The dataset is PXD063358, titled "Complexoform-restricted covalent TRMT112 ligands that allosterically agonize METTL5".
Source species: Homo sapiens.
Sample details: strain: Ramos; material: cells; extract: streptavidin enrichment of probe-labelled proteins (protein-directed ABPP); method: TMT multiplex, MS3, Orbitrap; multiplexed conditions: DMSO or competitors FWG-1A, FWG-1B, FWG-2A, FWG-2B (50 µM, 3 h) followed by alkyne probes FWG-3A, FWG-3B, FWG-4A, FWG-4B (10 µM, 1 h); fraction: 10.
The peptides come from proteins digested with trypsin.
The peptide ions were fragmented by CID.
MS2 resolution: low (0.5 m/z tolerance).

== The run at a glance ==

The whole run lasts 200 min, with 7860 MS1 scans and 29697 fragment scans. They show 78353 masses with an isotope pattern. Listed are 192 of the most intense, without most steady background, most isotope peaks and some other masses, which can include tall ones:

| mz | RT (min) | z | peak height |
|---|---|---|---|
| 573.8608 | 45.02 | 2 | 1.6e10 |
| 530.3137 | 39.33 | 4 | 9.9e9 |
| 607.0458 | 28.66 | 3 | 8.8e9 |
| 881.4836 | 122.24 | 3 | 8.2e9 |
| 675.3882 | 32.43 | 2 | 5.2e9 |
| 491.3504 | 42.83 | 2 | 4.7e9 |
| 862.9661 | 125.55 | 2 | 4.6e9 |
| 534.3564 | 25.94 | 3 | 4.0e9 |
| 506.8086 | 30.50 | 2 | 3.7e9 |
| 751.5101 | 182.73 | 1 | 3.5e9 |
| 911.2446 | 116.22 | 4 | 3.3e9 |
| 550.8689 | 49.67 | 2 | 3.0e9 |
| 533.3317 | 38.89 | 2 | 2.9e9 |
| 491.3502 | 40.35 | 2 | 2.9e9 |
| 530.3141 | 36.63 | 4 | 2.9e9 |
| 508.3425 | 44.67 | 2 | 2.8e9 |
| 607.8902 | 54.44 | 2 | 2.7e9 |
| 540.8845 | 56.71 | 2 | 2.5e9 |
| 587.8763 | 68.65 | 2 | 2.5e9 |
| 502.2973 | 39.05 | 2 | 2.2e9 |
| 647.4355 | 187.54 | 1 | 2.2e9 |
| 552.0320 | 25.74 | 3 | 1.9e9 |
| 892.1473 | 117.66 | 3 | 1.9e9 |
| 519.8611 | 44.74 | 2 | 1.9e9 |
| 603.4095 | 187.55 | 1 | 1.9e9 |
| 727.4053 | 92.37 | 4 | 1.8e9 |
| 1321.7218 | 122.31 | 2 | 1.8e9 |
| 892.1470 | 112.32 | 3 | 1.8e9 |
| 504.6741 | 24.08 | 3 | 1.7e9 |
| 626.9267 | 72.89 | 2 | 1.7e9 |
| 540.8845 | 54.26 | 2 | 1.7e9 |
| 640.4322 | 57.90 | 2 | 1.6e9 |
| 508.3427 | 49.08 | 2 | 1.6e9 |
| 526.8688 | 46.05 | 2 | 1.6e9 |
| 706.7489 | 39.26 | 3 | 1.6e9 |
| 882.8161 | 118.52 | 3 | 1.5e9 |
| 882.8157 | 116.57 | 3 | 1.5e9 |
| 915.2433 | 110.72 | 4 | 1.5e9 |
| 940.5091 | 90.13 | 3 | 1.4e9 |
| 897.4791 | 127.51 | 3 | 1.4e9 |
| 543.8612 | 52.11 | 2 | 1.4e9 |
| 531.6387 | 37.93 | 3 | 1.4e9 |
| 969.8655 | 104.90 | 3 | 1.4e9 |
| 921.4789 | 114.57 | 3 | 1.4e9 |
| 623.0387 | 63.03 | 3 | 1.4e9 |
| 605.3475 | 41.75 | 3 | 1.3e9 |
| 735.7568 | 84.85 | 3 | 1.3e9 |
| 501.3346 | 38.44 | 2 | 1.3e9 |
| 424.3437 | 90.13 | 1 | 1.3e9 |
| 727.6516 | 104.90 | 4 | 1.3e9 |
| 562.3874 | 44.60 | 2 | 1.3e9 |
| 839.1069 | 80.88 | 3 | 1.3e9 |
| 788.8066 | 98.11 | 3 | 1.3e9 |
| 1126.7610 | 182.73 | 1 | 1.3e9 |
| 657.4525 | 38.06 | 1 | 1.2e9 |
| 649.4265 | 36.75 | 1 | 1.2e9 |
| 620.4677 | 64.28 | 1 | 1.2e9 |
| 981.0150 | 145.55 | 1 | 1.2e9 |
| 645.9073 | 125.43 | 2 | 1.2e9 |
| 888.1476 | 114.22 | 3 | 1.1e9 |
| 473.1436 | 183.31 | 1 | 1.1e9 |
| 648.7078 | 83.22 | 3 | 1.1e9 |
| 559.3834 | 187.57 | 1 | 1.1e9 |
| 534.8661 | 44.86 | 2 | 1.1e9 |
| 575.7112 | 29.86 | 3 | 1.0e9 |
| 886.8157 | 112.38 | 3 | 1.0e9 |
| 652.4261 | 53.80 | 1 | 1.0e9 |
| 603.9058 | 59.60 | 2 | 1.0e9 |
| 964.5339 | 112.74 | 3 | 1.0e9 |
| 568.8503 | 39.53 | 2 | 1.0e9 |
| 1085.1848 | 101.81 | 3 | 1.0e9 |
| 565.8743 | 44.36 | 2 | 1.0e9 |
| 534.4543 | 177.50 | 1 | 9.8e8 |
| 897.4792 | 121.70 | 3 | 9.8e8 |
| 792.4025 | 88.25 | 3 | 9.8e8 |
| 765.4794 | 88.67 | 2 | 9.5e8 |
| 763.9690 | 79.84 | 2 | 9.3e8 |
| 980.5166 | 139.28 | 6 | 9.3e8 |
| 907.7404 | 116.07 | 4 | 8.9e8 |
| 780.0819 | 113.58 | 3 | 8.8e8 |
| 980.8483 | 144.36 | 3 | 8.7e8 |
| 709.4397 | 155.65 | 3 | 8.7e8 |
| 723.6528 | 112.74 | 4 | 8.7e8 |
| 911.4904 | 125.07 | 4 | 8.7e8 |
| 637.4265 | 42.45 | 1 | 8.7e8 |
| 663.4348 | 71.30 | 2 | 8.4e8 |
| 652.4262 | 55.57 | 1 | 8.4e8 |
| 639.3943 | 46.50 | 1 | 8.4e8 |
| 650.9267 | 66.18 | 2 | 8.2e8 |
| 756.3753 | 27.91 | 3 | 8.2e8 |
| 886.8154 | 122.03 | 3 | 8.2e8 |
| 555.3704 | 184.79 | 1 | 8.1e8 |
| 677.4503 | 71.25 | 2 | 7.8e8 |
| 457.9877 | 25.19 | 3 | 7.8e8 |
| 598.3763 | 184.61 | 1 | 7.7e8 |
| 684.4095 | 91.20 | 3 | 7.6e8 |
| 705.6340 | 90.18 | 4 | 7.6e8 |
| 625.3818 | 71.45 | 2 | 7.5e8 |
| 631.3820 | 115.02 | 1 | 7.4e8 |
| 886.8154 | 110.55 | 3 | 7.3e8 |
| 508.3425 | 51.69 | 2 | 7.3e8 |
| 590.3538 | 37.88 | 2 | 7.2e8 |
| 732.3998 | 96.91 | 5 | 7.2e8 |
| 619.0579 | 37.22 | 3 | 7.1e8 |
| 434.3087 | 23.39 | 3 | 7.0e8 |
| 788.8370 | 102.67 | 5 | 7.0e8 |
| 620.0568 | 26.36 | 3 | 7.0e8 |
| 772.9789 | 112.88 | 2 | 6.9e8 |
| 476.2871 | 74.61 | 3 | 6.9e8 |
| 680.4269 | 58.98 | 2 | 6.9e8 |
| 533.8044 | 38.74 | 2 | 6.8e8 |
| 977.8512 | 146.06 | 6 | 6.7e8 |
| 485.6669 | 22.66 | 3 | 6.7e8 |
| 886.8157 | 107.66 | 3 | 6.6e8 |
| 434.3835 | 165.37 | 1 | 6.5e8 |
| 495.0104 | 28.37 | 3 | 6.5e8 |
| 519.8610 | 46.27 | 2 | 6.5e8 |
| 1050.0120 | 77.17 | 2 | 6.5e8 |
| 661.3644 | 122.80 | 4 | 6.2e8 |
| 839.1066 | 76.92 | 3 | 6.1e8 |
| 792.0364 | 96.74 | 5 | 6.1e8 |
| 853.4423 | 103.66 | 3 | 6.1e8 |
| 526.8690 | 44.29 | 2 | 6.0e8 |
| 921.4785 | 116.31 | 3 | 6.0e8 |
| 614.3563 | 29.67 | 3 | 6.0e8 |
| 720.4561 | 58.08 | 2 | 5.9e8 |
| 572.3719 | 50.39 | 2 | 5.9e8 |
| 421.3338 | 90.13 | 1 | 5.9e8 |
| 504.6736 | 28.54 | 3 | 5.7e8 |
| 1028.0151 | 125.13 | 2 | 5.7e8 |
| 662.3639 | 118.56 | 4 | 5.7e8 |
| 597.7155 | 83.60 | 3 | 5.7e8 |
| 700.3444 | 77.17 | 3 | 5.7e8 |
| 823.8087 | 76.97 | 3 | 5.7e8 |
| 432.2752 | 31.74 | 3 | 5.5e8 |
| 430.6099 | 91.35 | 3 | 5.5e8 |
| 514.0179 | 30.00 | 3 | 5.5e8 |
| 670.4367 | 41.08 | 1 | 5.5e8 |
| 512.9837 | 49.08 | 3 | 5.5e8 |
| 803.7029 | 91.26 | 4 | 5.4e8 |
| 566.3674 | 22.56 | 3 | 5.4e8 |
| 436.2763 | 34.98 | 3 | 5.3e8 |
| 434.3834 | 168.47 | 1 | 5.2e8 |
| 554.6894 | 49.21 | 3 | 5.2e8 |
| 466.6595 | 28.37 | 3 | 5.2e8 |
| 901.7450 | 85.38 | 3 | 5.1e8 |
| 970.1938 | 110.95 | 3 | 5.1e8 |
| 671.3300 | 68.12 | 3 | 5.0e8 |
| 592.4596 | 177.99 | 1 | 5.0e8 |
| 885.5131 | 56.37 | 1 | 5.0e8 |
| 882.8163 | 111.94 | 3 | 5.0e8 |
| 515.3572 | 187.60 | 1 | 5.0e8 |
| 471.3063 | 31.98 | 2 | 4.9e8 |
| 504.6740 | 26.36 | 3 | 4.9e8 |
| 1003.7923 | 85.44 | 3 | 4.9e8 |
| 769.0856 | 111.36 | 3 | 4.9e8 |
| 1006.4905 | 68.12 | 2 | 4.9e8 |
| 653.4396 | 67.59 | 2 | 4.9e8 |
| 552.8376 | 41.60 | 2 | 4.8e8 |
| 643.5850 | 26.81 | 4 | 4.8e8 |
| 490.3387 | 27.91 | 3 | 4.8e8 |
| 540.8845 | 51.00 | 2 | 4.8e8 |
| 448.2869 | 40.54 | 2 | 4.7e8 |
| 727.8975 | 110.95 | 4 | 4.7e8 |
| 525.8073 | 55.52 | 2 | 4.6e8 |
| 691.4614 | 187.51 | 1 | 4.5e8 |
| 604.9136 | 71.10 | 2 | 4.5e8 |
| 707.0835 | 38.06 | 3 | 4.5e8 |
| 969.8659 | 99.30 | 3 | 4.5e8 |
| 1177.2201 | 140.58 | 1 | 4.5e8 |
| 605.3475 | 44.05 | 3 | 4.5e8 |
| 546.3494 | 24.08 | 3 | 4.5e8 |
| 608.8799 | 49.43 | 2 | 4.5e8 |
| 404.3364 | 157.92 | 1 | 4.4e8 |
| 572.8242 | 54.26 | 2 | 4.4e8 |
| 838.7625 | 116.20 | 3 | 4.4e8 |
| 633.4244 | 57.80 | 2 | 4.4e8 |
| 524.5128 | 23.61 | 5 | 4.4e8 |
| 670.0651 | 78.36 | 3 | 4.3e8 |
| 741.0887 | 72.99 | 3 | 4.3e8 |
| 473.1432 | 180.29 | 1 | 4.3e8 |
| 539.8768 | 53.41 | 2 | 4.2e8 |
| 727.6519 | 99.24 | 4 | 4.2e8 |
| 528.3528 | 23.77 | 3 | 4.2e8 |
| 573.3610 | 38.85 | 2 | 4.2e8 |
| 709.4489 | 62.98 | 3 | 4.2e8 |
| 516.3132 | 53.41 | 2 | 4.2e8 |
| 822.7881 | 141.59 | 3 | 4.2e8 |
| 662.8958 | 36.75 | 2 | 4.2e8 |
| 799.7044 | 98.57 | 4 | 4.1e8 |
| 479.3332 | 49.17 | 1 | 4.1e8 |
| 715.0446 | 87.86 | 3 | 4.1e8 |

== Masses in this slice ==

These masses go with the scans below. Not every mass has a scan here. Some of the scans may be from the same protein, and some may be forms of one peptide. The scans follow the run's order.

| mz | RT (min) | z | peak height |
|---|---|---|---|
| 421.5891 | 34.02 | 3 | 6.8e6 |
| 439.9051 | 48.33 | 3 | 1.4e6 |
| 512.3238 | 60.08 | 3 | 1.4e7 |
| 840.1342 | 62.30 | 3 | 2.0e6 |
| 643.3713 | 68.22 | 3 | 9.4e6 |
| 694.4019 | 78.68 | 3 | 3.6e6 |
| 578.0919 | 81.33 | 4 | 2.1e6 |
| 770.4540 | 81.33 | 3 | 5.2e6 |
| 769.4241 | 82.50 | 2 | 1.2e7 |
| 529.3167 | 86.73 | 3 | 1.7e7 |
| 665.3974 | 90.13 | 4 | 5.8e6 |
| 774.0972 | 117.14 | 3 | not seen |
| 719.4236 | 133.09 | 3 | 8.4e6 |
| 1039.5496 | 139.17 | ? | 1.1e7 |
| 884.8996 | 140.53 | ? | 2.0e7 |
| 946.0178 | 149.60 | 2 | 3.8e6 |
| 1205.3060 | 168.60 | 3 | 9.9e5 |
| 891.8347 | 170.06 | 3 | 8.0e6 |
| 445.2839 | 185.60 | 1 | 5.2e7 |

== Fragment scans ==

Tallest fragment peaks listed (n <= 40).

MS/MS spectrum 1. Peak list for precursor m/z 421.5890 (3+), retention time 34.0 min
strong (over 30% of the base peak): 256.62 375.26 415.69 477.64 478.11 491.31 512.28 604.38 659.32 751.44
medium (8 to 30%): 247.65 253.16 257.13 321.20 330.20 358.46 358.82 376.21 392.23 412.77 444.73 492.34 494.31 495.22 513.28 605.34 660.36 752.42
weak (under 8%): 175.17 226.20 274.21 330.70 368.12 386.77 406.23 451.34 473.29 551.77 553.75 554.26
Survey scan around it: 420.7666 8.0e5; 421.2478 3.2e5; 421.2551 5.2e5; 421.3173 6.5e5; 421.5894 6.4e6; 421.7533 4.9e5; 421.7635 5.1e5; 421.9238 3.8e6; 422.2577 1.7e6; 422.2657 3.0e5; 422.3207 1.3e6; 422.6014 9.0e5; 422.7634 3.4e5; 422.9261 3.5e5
What each peak is: y1 (175.17), y4-H2O++ (247.65), y4++ (256.62), y2 (274.21), y5-H2O++ (321.20), y5++ (330.20), y3 (375.26), y6++ (386.77), b1 (392.23), prec-H2O+++ (415.69), b5++ (444.73), b2-H2O (473.29), b2 (491.31), b2 13C (492.34), y4-H2O (494.31), y4 (512.28), y4 13C (513.28), b3 (604.38), b3 13C (605.34), y5 (659.32), y5 13C (660.36), b4 (751.44), b4 13C (752.42)
Proposed peptides:
1. [TMTpro]-SVLFHTVR 99%

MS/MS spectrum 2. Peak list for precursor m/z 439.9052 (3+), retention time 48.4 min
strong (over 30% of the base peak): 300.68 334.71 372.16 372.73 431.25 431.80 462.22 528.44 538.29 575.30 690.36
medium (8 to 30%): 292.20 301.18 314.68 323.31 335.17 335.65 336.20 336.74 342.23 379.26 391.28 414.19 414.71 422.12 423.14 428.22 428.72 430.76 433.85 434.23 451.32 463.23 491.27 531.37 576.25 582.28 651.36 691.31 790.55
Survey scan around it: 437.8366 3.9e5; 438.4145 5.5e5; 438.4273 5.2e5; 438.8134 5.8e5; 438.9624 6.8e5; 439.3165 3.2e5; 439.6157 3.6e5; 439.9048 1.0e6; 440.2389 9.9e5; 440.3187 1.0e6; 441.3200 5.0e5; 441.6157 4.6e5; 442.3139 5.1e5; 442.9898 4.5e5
What each peak is: b2++ (314.68), b3++ (372.16), y6++ (414.71), b4++ (428.72), prec-H2O+++ (434.23), y3 (462.22), b1 (491.27), y4 (575.30), y4 13C (576.25), y5 (690.36), y5 13C (691.31)
Proposed peptides:
1. [TMTpro]-WHDIWTR 95%

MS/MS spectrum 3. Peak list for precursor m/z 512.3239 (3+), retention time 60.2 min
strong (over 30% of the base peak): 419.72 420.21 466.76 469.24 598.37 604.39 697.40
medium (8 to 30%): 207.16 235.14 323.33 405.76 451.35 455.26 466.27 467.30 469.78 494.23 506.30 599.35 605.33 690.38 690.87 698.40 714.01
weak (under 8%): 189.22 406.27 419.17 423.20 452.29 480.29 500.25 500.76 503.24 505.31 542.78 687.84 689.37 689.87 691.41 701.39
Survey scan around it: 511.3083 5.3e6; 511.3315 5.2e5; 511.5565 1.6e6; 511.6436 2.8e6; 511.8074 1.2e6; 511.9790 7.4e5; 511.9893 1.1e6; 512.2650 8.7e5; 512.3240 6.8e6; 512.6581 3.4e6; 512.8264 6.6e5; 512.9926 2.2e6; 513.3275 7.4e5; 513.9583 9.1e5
What each peak is: b5++ (419.72), y1 (451.35), y1 13C (452.29), y5++ (466.76), b6++ (469.24), b2 (505.31), prec-H2O+++ (506.30), b7++ (542.78), y2 (598.37), y2 13C (599.35), b3 (604.39), b3 13C (605.33), y3 (697.40), y3 13C (698.40), b4 (701.39)
Proposed peptides:
1. [TMTpro]-SIVPHVFK[TMTpro] 99%

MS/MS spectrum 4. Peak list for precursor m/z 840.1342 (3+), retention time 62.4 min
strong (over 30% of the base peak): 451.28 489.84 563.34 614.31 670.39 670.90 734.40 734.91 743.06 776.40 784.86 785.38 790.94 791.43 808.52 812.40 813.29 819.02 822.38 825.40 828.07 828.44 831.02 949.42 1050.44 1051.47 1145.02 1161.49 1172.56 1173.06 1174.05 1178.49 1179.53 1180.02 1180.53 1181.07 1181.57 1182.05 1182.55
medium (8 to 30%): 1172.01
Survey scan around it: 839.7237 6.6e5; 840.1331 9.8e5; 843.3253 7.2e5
What each peak is: b3++ (489.84), b4++ (563.34), b6++ (670.39), b8++ (785.38), y9 (949.42), y10 (1050.44), y10 13C (1051.47), b16++ (1172.56), y11 (1178.49)
Proposed peptides:
1. [TMTpro]-K[TMTpro]QLFTLQTVNSNGTSDR via the M+1 peak 90%

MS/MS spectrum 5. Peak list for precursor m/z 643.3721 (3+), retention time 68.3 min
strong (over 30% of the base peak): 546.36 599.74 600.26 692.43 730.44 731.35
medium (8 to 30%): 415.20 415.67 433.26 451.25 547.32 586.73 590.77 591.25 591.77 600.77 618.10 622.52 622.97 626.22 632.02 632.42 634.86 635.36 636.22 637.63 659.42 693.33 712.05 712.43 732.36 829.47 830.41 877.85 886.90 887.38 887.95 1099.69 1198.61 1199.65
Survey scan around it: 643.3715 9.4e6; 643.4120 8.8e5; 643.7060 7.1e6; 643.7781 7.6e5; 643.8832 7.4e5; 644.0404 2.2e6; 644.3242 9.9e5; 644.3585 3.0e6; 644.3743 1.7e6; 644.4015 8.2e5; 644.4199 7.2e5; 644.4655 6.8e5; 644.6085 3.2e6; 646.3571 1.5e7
What each peak is: y7++ (415.20), b1 (433.26), b2 (546.36), b2 13C (547.32), y11-H2O++ (590.77), y11++ (600.26), y5 (635.36), y5 13C (636.22), prec-H2O+++ (637.63), b3 (659.42), y6 (692.43), y6 13C (693.33), b4-H2O (712.43), b4 (730.44), b4 13C (731.35), y7 (829.47), y7 13C (830.41), b8 (1099.69), y11 (1198.61)
Proposed peptides:
1. [TMTpro]-QLLAPGNTHGSFLIR 99%

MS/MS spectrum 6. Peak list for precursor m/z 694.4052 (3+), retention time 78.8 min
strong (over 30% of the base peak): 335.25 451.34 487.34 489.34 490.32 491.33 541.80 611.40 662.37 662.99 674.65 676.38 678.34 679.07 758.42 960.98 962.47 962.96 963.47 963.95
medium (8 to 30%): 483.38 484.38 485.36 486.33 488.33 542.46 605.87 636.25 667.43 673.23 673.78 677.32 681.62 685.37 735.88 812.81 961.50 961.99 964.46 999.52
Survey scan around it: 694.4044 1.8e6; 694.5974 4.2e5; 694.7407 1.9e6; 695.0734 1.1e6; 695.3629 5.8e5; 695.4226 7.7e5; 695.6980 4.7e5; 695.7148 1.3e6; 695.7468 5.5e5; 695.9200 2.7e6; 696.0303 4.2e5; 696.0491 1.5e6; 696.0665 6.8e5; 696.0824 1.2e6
What each peak is: y1 (451.34), b3++ (484.38), b4++ (541.80), b5++ (605.87), y2 (611.40), b6++ (662.37), y8++ (673.23), b7++ (735.88), y3 (758.42), y5 (999.52)
Proposed peptides:
1. [TMTpro]-K[TMTpro]MVDQLFC[Carbamidomethyl]K[TMTpro] 99%

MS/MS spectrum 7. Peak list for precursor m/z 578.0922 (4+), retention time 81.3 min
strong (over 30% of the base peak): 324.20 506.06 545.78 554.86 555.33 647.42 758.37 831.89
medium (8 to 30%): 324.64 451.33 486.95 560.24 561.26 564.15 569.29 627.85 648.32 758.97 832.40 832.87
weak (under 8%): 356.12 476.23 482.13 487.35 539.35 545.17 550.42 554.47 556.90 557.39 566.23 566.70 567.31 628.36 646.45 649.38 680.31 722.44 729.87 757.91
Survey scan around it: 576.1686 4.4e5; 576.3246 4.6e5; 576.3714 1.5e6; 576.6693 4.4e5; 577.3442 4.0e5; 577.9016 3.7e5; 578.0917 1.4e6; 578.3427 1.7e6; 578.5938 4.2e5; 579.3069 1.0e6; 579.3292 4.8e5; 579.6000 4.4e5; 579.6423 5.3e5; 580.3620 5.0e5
What each peak is: y3++ (324.20), y1 (451.33), y2 (550.42), b6++ (627.85), y3 (647.42), y3 13C (648.32), b8++ (729.87), b9++ (758.37), b10++ (831.89)
Proposed peptides:
1. [TMTpro]-K[TMTpro]FGEAIGM[Oxidation]GFPVK[TMTpro] 99%

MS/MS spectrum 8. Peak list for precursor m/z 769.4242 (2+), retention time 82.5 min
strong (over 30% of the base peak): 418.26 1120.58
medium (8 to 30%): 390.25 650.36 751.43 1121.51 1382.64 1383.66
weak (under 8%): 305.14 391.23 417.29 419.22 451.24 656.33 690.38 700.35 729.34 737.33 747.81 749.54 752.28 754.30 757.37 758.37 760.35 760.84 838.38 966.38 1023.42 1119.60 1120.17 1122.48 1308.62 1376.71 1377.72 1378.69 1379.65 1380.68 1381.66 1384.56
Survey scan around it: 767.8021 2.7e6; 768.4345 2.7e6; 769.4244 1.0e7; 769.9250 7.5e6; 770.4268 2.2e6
What each peak is: y2-NH3 (305.14), a1 (390.25), b1 (418.26), b1 13C (419.22), y3-H2O (451.24), b5 (700.35), a6 (729.34), b6 (757.37), prec-H2O++ (760.35), y8 (838.38), y12 (1120.58), y12 13C (1121.51)
Proposed peptides:
1. [TMTpro]-LPGGAGPASGFFR 90%

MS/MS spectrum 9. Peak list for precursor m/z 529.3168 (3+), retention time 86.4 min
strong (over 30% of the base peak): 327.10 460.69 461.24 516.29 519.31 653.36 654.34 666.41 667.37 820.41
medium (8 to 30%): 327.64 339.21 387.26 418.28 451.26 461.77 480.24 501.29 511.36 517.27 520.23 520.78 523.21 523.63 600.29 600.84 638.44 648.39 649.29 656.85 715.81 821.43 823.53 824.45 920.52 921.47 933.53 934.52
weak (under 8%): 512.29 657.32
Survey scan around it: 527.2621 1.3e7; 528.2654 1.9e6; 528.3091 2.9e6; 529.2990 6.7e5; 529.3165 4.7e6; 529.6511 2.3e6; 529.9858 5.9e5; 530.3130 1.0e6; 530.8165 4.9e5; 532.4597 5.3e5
What each peak is: y5++ (327.10), y3 (387.26), b1 (418.28), y8++ (460.69), b2-H2O (501.29), y4 (516.29), y4 13C (517.27), b2 (519.31), b2 13C (520.23), prec-H2O+++ (523.63), b8++ (600.29), a3 (638.44), y5 (653.36), y5 13C (654.34), b9++ (656.85), b3 (666.41), b3 13C (667.37), b5 (820.41), b5 13C (821.43), y7 (823.53), y7 13C (824.45), y8 (920.52), y8 13C (921.47), b6 (933.53), b6 13C (934.52)
Proposed peptides:
1. [TMTpro]-ITFPGLHELVR 99%

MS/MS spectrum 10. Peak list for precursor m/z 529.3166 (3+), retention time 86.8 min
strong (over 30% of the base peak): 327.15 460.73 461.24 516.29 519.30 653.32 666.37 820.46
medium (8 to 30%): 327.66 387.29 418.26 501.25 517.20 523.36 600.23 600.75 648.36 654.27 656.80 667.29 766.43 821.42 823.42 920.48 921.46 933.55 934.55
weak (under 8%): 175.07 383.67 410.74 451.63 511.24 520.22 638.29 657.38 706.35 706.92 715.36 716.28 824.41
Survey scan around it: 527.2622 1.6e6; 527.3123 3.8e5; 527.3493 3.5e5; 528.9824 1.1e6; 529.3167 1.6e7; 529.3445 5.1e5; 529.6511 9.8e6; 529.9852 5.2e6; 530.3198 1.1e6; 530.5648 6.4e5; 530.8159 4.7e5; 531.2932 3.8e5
The same precursor as scan 9 and at about the same time. Recurring here: that scan's b9++, y3, y4, y5, y5++, y7, y8 and y8++.
What each peak is: y1 (175.07), y5++ (327.15), y6++ (383.67), y3 (387.29), b5++ (410.74), b1 (418.26), y8-H2O++ (451.63), y8++ (460.73), b2-H2O (501.25), y4 (516.29), y4 13C (517.20), b2 (519.30), b2 13C (520.22), prec-H2O+++ (523.36), b8++ (600.23), a3 (638.29), y5 (653.32), y5 13C (654.27), b9++ (656.80), b3 (666.37), b3 13C (667.29), b10++ (706.35), y6 (766.43), b5 (820.46), b5 13C (821.42), y7 (823.42), y7 13C (824.41), y8 (920.48), y8 13C (921.46), b6 (933.55), b6 13C (934.55)
Proposed peptides:
1. [TMTpro]-ITFPGLHELVR 99%

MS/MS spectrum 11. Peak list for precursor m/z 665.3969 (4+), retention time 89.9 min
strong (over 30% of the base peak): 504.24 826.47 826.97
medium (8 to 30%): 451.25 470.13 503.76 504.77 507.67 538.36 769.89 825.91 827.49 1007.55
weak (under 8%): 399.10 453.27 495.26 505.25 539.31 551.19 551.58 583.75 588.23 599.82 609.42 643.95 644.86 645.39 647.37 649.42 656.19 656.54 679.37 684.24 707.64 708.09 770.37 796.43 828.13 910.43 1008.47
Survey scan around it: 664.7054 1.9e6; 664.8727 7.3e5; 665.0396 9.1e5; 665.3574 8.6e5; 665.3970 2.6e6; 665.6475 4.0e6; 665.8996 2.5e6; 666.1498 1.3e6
What each peak is: y1 (451.25), y7++ (504.24), y2 (538.36), y2 13C (539.31), y3 (609.42), b8++ (769.89), y5-NH3 (796.43), b9++ (826.47), y6 (910.43), y7 (1007.55), y7 13C (1008.47)
Proposed peptides:
1. [TMTpro]-K[TMTpro]PELVISYLPPGM[Oxidation]ASK[TMTpro] 98%

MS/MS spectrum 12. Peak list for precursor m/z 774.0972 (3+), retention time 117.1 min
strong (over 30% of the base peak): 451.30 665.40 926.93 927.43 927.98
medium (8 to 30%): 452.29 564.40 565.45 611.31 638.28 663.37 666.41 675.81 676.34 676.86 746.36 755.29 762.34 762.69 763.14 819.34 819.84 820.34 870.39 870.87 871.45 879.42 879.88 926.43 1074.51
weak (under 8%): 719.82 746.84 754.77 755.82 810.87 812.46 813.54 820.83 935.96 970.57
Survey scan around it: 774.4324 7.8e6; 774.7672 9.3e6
What each peak is: y1 (451.30), y1 13C (452.29), y2 (564.40), b3 (663.37), y3 (665.40), b9++ (676.34), b11++ (755.29), y4 (812.46), b13++ (879.42), b14-H2O++ (926.43), b14++ (935.96), y6 (970.57)
Proposed peptides:
1. [TMTpro]-WTAPEAINYGTFTIK[TMTpro] 90%

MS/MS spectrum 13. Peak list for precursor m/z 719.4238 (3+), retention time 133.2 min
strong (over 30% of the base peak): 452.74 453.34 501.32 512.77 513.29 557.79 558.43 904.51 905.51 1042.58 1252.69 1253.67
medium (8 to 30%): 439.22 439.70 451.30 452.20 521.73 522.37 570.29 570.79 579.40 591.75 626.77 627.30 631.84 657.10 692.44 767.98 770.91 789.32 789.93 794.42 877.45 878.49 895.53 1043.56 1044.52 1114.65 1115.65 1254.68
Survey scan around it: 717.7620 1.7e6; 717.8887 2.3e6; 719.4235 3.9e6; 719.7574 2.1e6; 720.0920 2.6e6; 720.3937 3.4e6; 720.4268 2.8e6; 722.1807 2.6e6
What each peak is: y1 (451.30), y1 13C (452.20), y5++ (452.74), b6-H2O++ (512.77), b6++ (521.73), y7++ (557.79), b7++ (570.29), y2 (579.40), b8++ (627.30), y8++ (631.84), y3 (692.44), b11++ (789.93), b4 (794.42), b5-H2O (877.45), b5 (895.53), y5 (904.51), y5 13C (905.51), b6 (1042.58), b6 13C (1043.56), y7 (1114.65), b8 (1252.69)
Proposed peptides:
1. [TMTpro]-NLYVTFPIPDLQK[TMTpro] 99%

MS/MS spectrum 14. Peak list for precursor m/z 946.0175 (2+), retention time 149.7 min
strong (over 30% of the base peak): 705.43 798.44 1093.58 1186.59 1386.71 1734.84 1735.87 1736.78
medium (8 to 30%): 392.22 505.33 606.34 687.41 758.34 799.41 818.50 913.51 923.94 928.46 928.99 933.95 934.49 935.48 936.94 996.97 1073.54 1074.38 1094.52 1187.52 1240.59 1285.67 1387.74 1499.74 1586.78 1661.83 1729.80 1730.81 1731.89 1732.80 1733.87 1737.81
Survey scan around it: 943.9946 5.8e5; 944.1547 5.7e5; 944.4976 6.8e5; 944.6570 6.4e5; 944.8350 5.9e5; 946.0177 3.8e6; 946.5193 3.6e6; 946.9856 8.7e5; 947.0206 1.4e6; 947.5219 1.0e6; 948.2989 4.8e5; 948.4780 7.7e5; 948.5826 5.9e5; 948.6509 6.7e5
What each peak is: b1 (392.22), b2 (505.33), b3 (606.34), b4-H2O (687.41), b4 (705.43), y6 (798.44), y6 13C (799.41), b5 (818.50), y7 (913.51), prec-H2O++ (936.94), y8 (1073.54), y8 13C (1074.38), b7 (1093.58), b7 13C (1094.52), y9 (1186.59), y9 13C (1187.52), b8 (1240.59), y10 (1285.67), y11 (1386.71), y11 13C (1387.74), y12 (1499.74)
Proposed peptides:
1. [TMTpro]-SITVIC[Carbamidomethyl]DFYSLIR 99%

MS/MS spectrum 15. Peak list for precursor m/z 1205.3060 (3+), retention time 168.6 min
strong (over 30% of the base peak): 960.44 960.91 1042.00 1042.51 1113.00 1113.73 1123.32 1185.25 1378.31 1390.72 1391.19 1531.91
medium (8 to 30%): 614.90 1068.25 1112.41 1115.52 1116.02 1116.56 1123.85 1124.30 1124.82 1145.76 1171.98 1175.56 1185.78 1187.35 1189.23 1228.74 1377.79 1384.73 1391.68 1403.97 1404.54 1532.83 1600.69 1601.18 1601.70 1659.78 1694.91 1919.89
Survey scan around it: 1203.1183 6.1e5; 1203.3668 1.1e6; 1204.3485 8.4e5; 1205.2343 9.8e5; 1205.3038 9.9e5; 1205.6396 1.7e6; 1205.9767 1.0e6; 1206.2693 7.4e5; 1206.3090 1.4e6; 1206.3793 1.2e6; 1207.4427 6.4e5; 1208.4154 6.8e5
What each peak is: b9++ (614.90), y13++ (960.44), y14++ (1042.00), y15++ (1115.52), y7 (1124.82), b18++ (1171.98), b9 (1228.74), b11 (1384.73), b12 (1531.91), b12 13C (1532.83), y11 (1659.78), b13 (1694.91), y13 (1919.89)
Proposed peptides:
1. [TMTpro]-DVGILVNNVGVFYPYPQYFTQLSEDK[TMTpro] 60%

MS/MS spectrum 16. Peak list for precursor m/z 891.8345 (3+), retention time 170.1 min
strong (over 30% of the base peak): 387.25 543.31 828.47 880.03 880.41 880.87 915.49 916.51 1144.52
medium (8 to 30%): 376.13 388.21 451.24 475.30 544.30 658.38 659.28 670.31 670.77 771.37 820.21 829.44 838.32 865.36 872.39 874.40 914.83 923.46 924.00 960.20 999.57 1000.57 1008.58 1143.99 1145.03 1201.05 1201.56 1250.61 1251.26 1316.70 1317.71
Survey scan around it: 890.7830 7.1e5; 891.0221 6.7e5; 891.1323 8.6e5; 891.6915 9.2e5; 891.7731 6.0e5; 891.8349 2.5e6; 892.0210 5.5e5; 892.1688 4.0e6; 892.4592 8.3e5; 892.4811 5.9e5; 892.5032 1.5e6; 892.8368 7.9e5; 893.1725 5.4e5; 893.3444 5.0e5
What each peak is: b1 (376.13), y3 (387.25), b2 (475.30), y5 (543.31), y5 13C (544.30), y6 (658.38), b11-H2O++ (670.31), y7 (771.37), b6 (828.47), b6 13C (829.44), b14++ (838.32), y16++ (880.41), b7 (915.49), b7 13C (916.51), y17++ (923.46), y9 (999.57), y9 13C (1000.57), b17++ (1008.58), b20++ (1144.52), b21++ (1201.05), b22++ (1250.61), y12 (1316.70), y12 13C (1317.71)
Proposed peptides:
1. [TMTpro]-AVGPAQSPPTFGFLLDIDGVLVR 90%

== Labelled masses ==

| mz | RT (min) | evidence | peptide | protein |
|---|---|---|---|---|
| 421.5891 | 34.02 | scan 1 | [TMTpro]-SVLFHTVR | MAP4K1 |
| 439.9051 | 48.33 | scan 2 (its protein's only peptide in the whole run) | [TMTpro]-WHDIWTR | NEMP1 (rests on one peptide) |
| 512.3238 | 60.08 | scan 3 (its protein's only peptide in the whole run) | [TMTpro]-SIVPHVFK[TMTpro] | USP11 (rests on one peptide) |
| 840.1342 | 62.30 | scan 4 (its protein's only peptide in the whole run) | [TMTpro]-K[TMTpro]QLFTLQTVNSNGTSDR via the M+1 peak | USP11 (rests on one peptide) |
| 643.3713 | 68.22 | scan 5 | [TMTpro]-QLLAPGNTHGSFLIR | LCK |
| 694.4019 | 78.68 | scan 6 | [TMTpro]-K[TMTpro]MVDQLFC[Carbamidomethyl]K[TMTpro] | GTF2I |
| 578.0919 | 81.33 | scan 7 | [TMTpro]-K[TMTpro]FGEAIGM[Oxidation]GFPVK[TMTpro] | GTF2I |
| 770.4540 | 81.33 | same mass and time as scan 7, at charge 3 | [TMTpro]-K[TMTpro]FGEAIGM[Oxidation]GFPVK[TMTpro] | GTF2I |
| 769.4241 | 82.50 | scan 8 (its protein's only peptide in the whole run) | [TMTpro]-LPGGAGPASGFFR | ARHGAP19 (rests on one peptide) |
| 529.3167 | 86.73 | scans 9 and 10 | [TMTpro]-ITFPGLHELVR | LCK |
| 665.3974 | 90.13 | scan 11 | [TMTpro]-K[TMTpro]PELVISYLPPGM[Oxidation]ASK[TMTpro] | GTF2I |
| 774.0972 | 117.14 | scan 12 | [TMTpro]-WTAPEAINYGTFTIK[TMTpro] | LCK |
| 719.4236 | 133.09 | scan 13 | [TMTpro]-NLYVTFPIPDLQK[TMTpro] | IDE |
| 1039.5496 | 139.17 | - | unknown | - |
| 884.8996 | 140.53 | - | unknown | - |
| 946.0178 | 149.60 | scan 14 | [TMTpro]-SITVIC[Carbamidomethyl]DFYSLIR | HSDL1 |
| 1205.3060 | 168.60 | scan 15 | [TMTpro]-DVGILVNNVGVFYPYPQYFTQLSEDK[TMTpro] (uncertain) | HSDL1, if the peptide is right |
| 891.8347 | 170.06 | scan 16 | [TMTpro]-AVGPAQSPPTFGFLLDIDGVLVR | HDHD5 |
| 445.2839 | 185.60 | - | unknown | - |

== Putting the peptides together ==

- Scans 3 and 4: 2 peptides of Ubiquitin carboxyl-terminal hydrolase 11 (USP11, P51784). These scans cover residues 376-383 and 714-730 of its 963 residues.
- Scans 5, 9, 10 and 12: 3 peptides of Tyrosine-protein kinase Lck (LCK, P06239). These scans cover residues 140-154, 197-207 and 406-420 of its 509 residues.
- Scans 6, 7 and 11: 3 peptides of General transcription factor II-I (GTF2I, P78347). These scans cover residues 468-476, 645-660 and 879-891 of its 998 residues.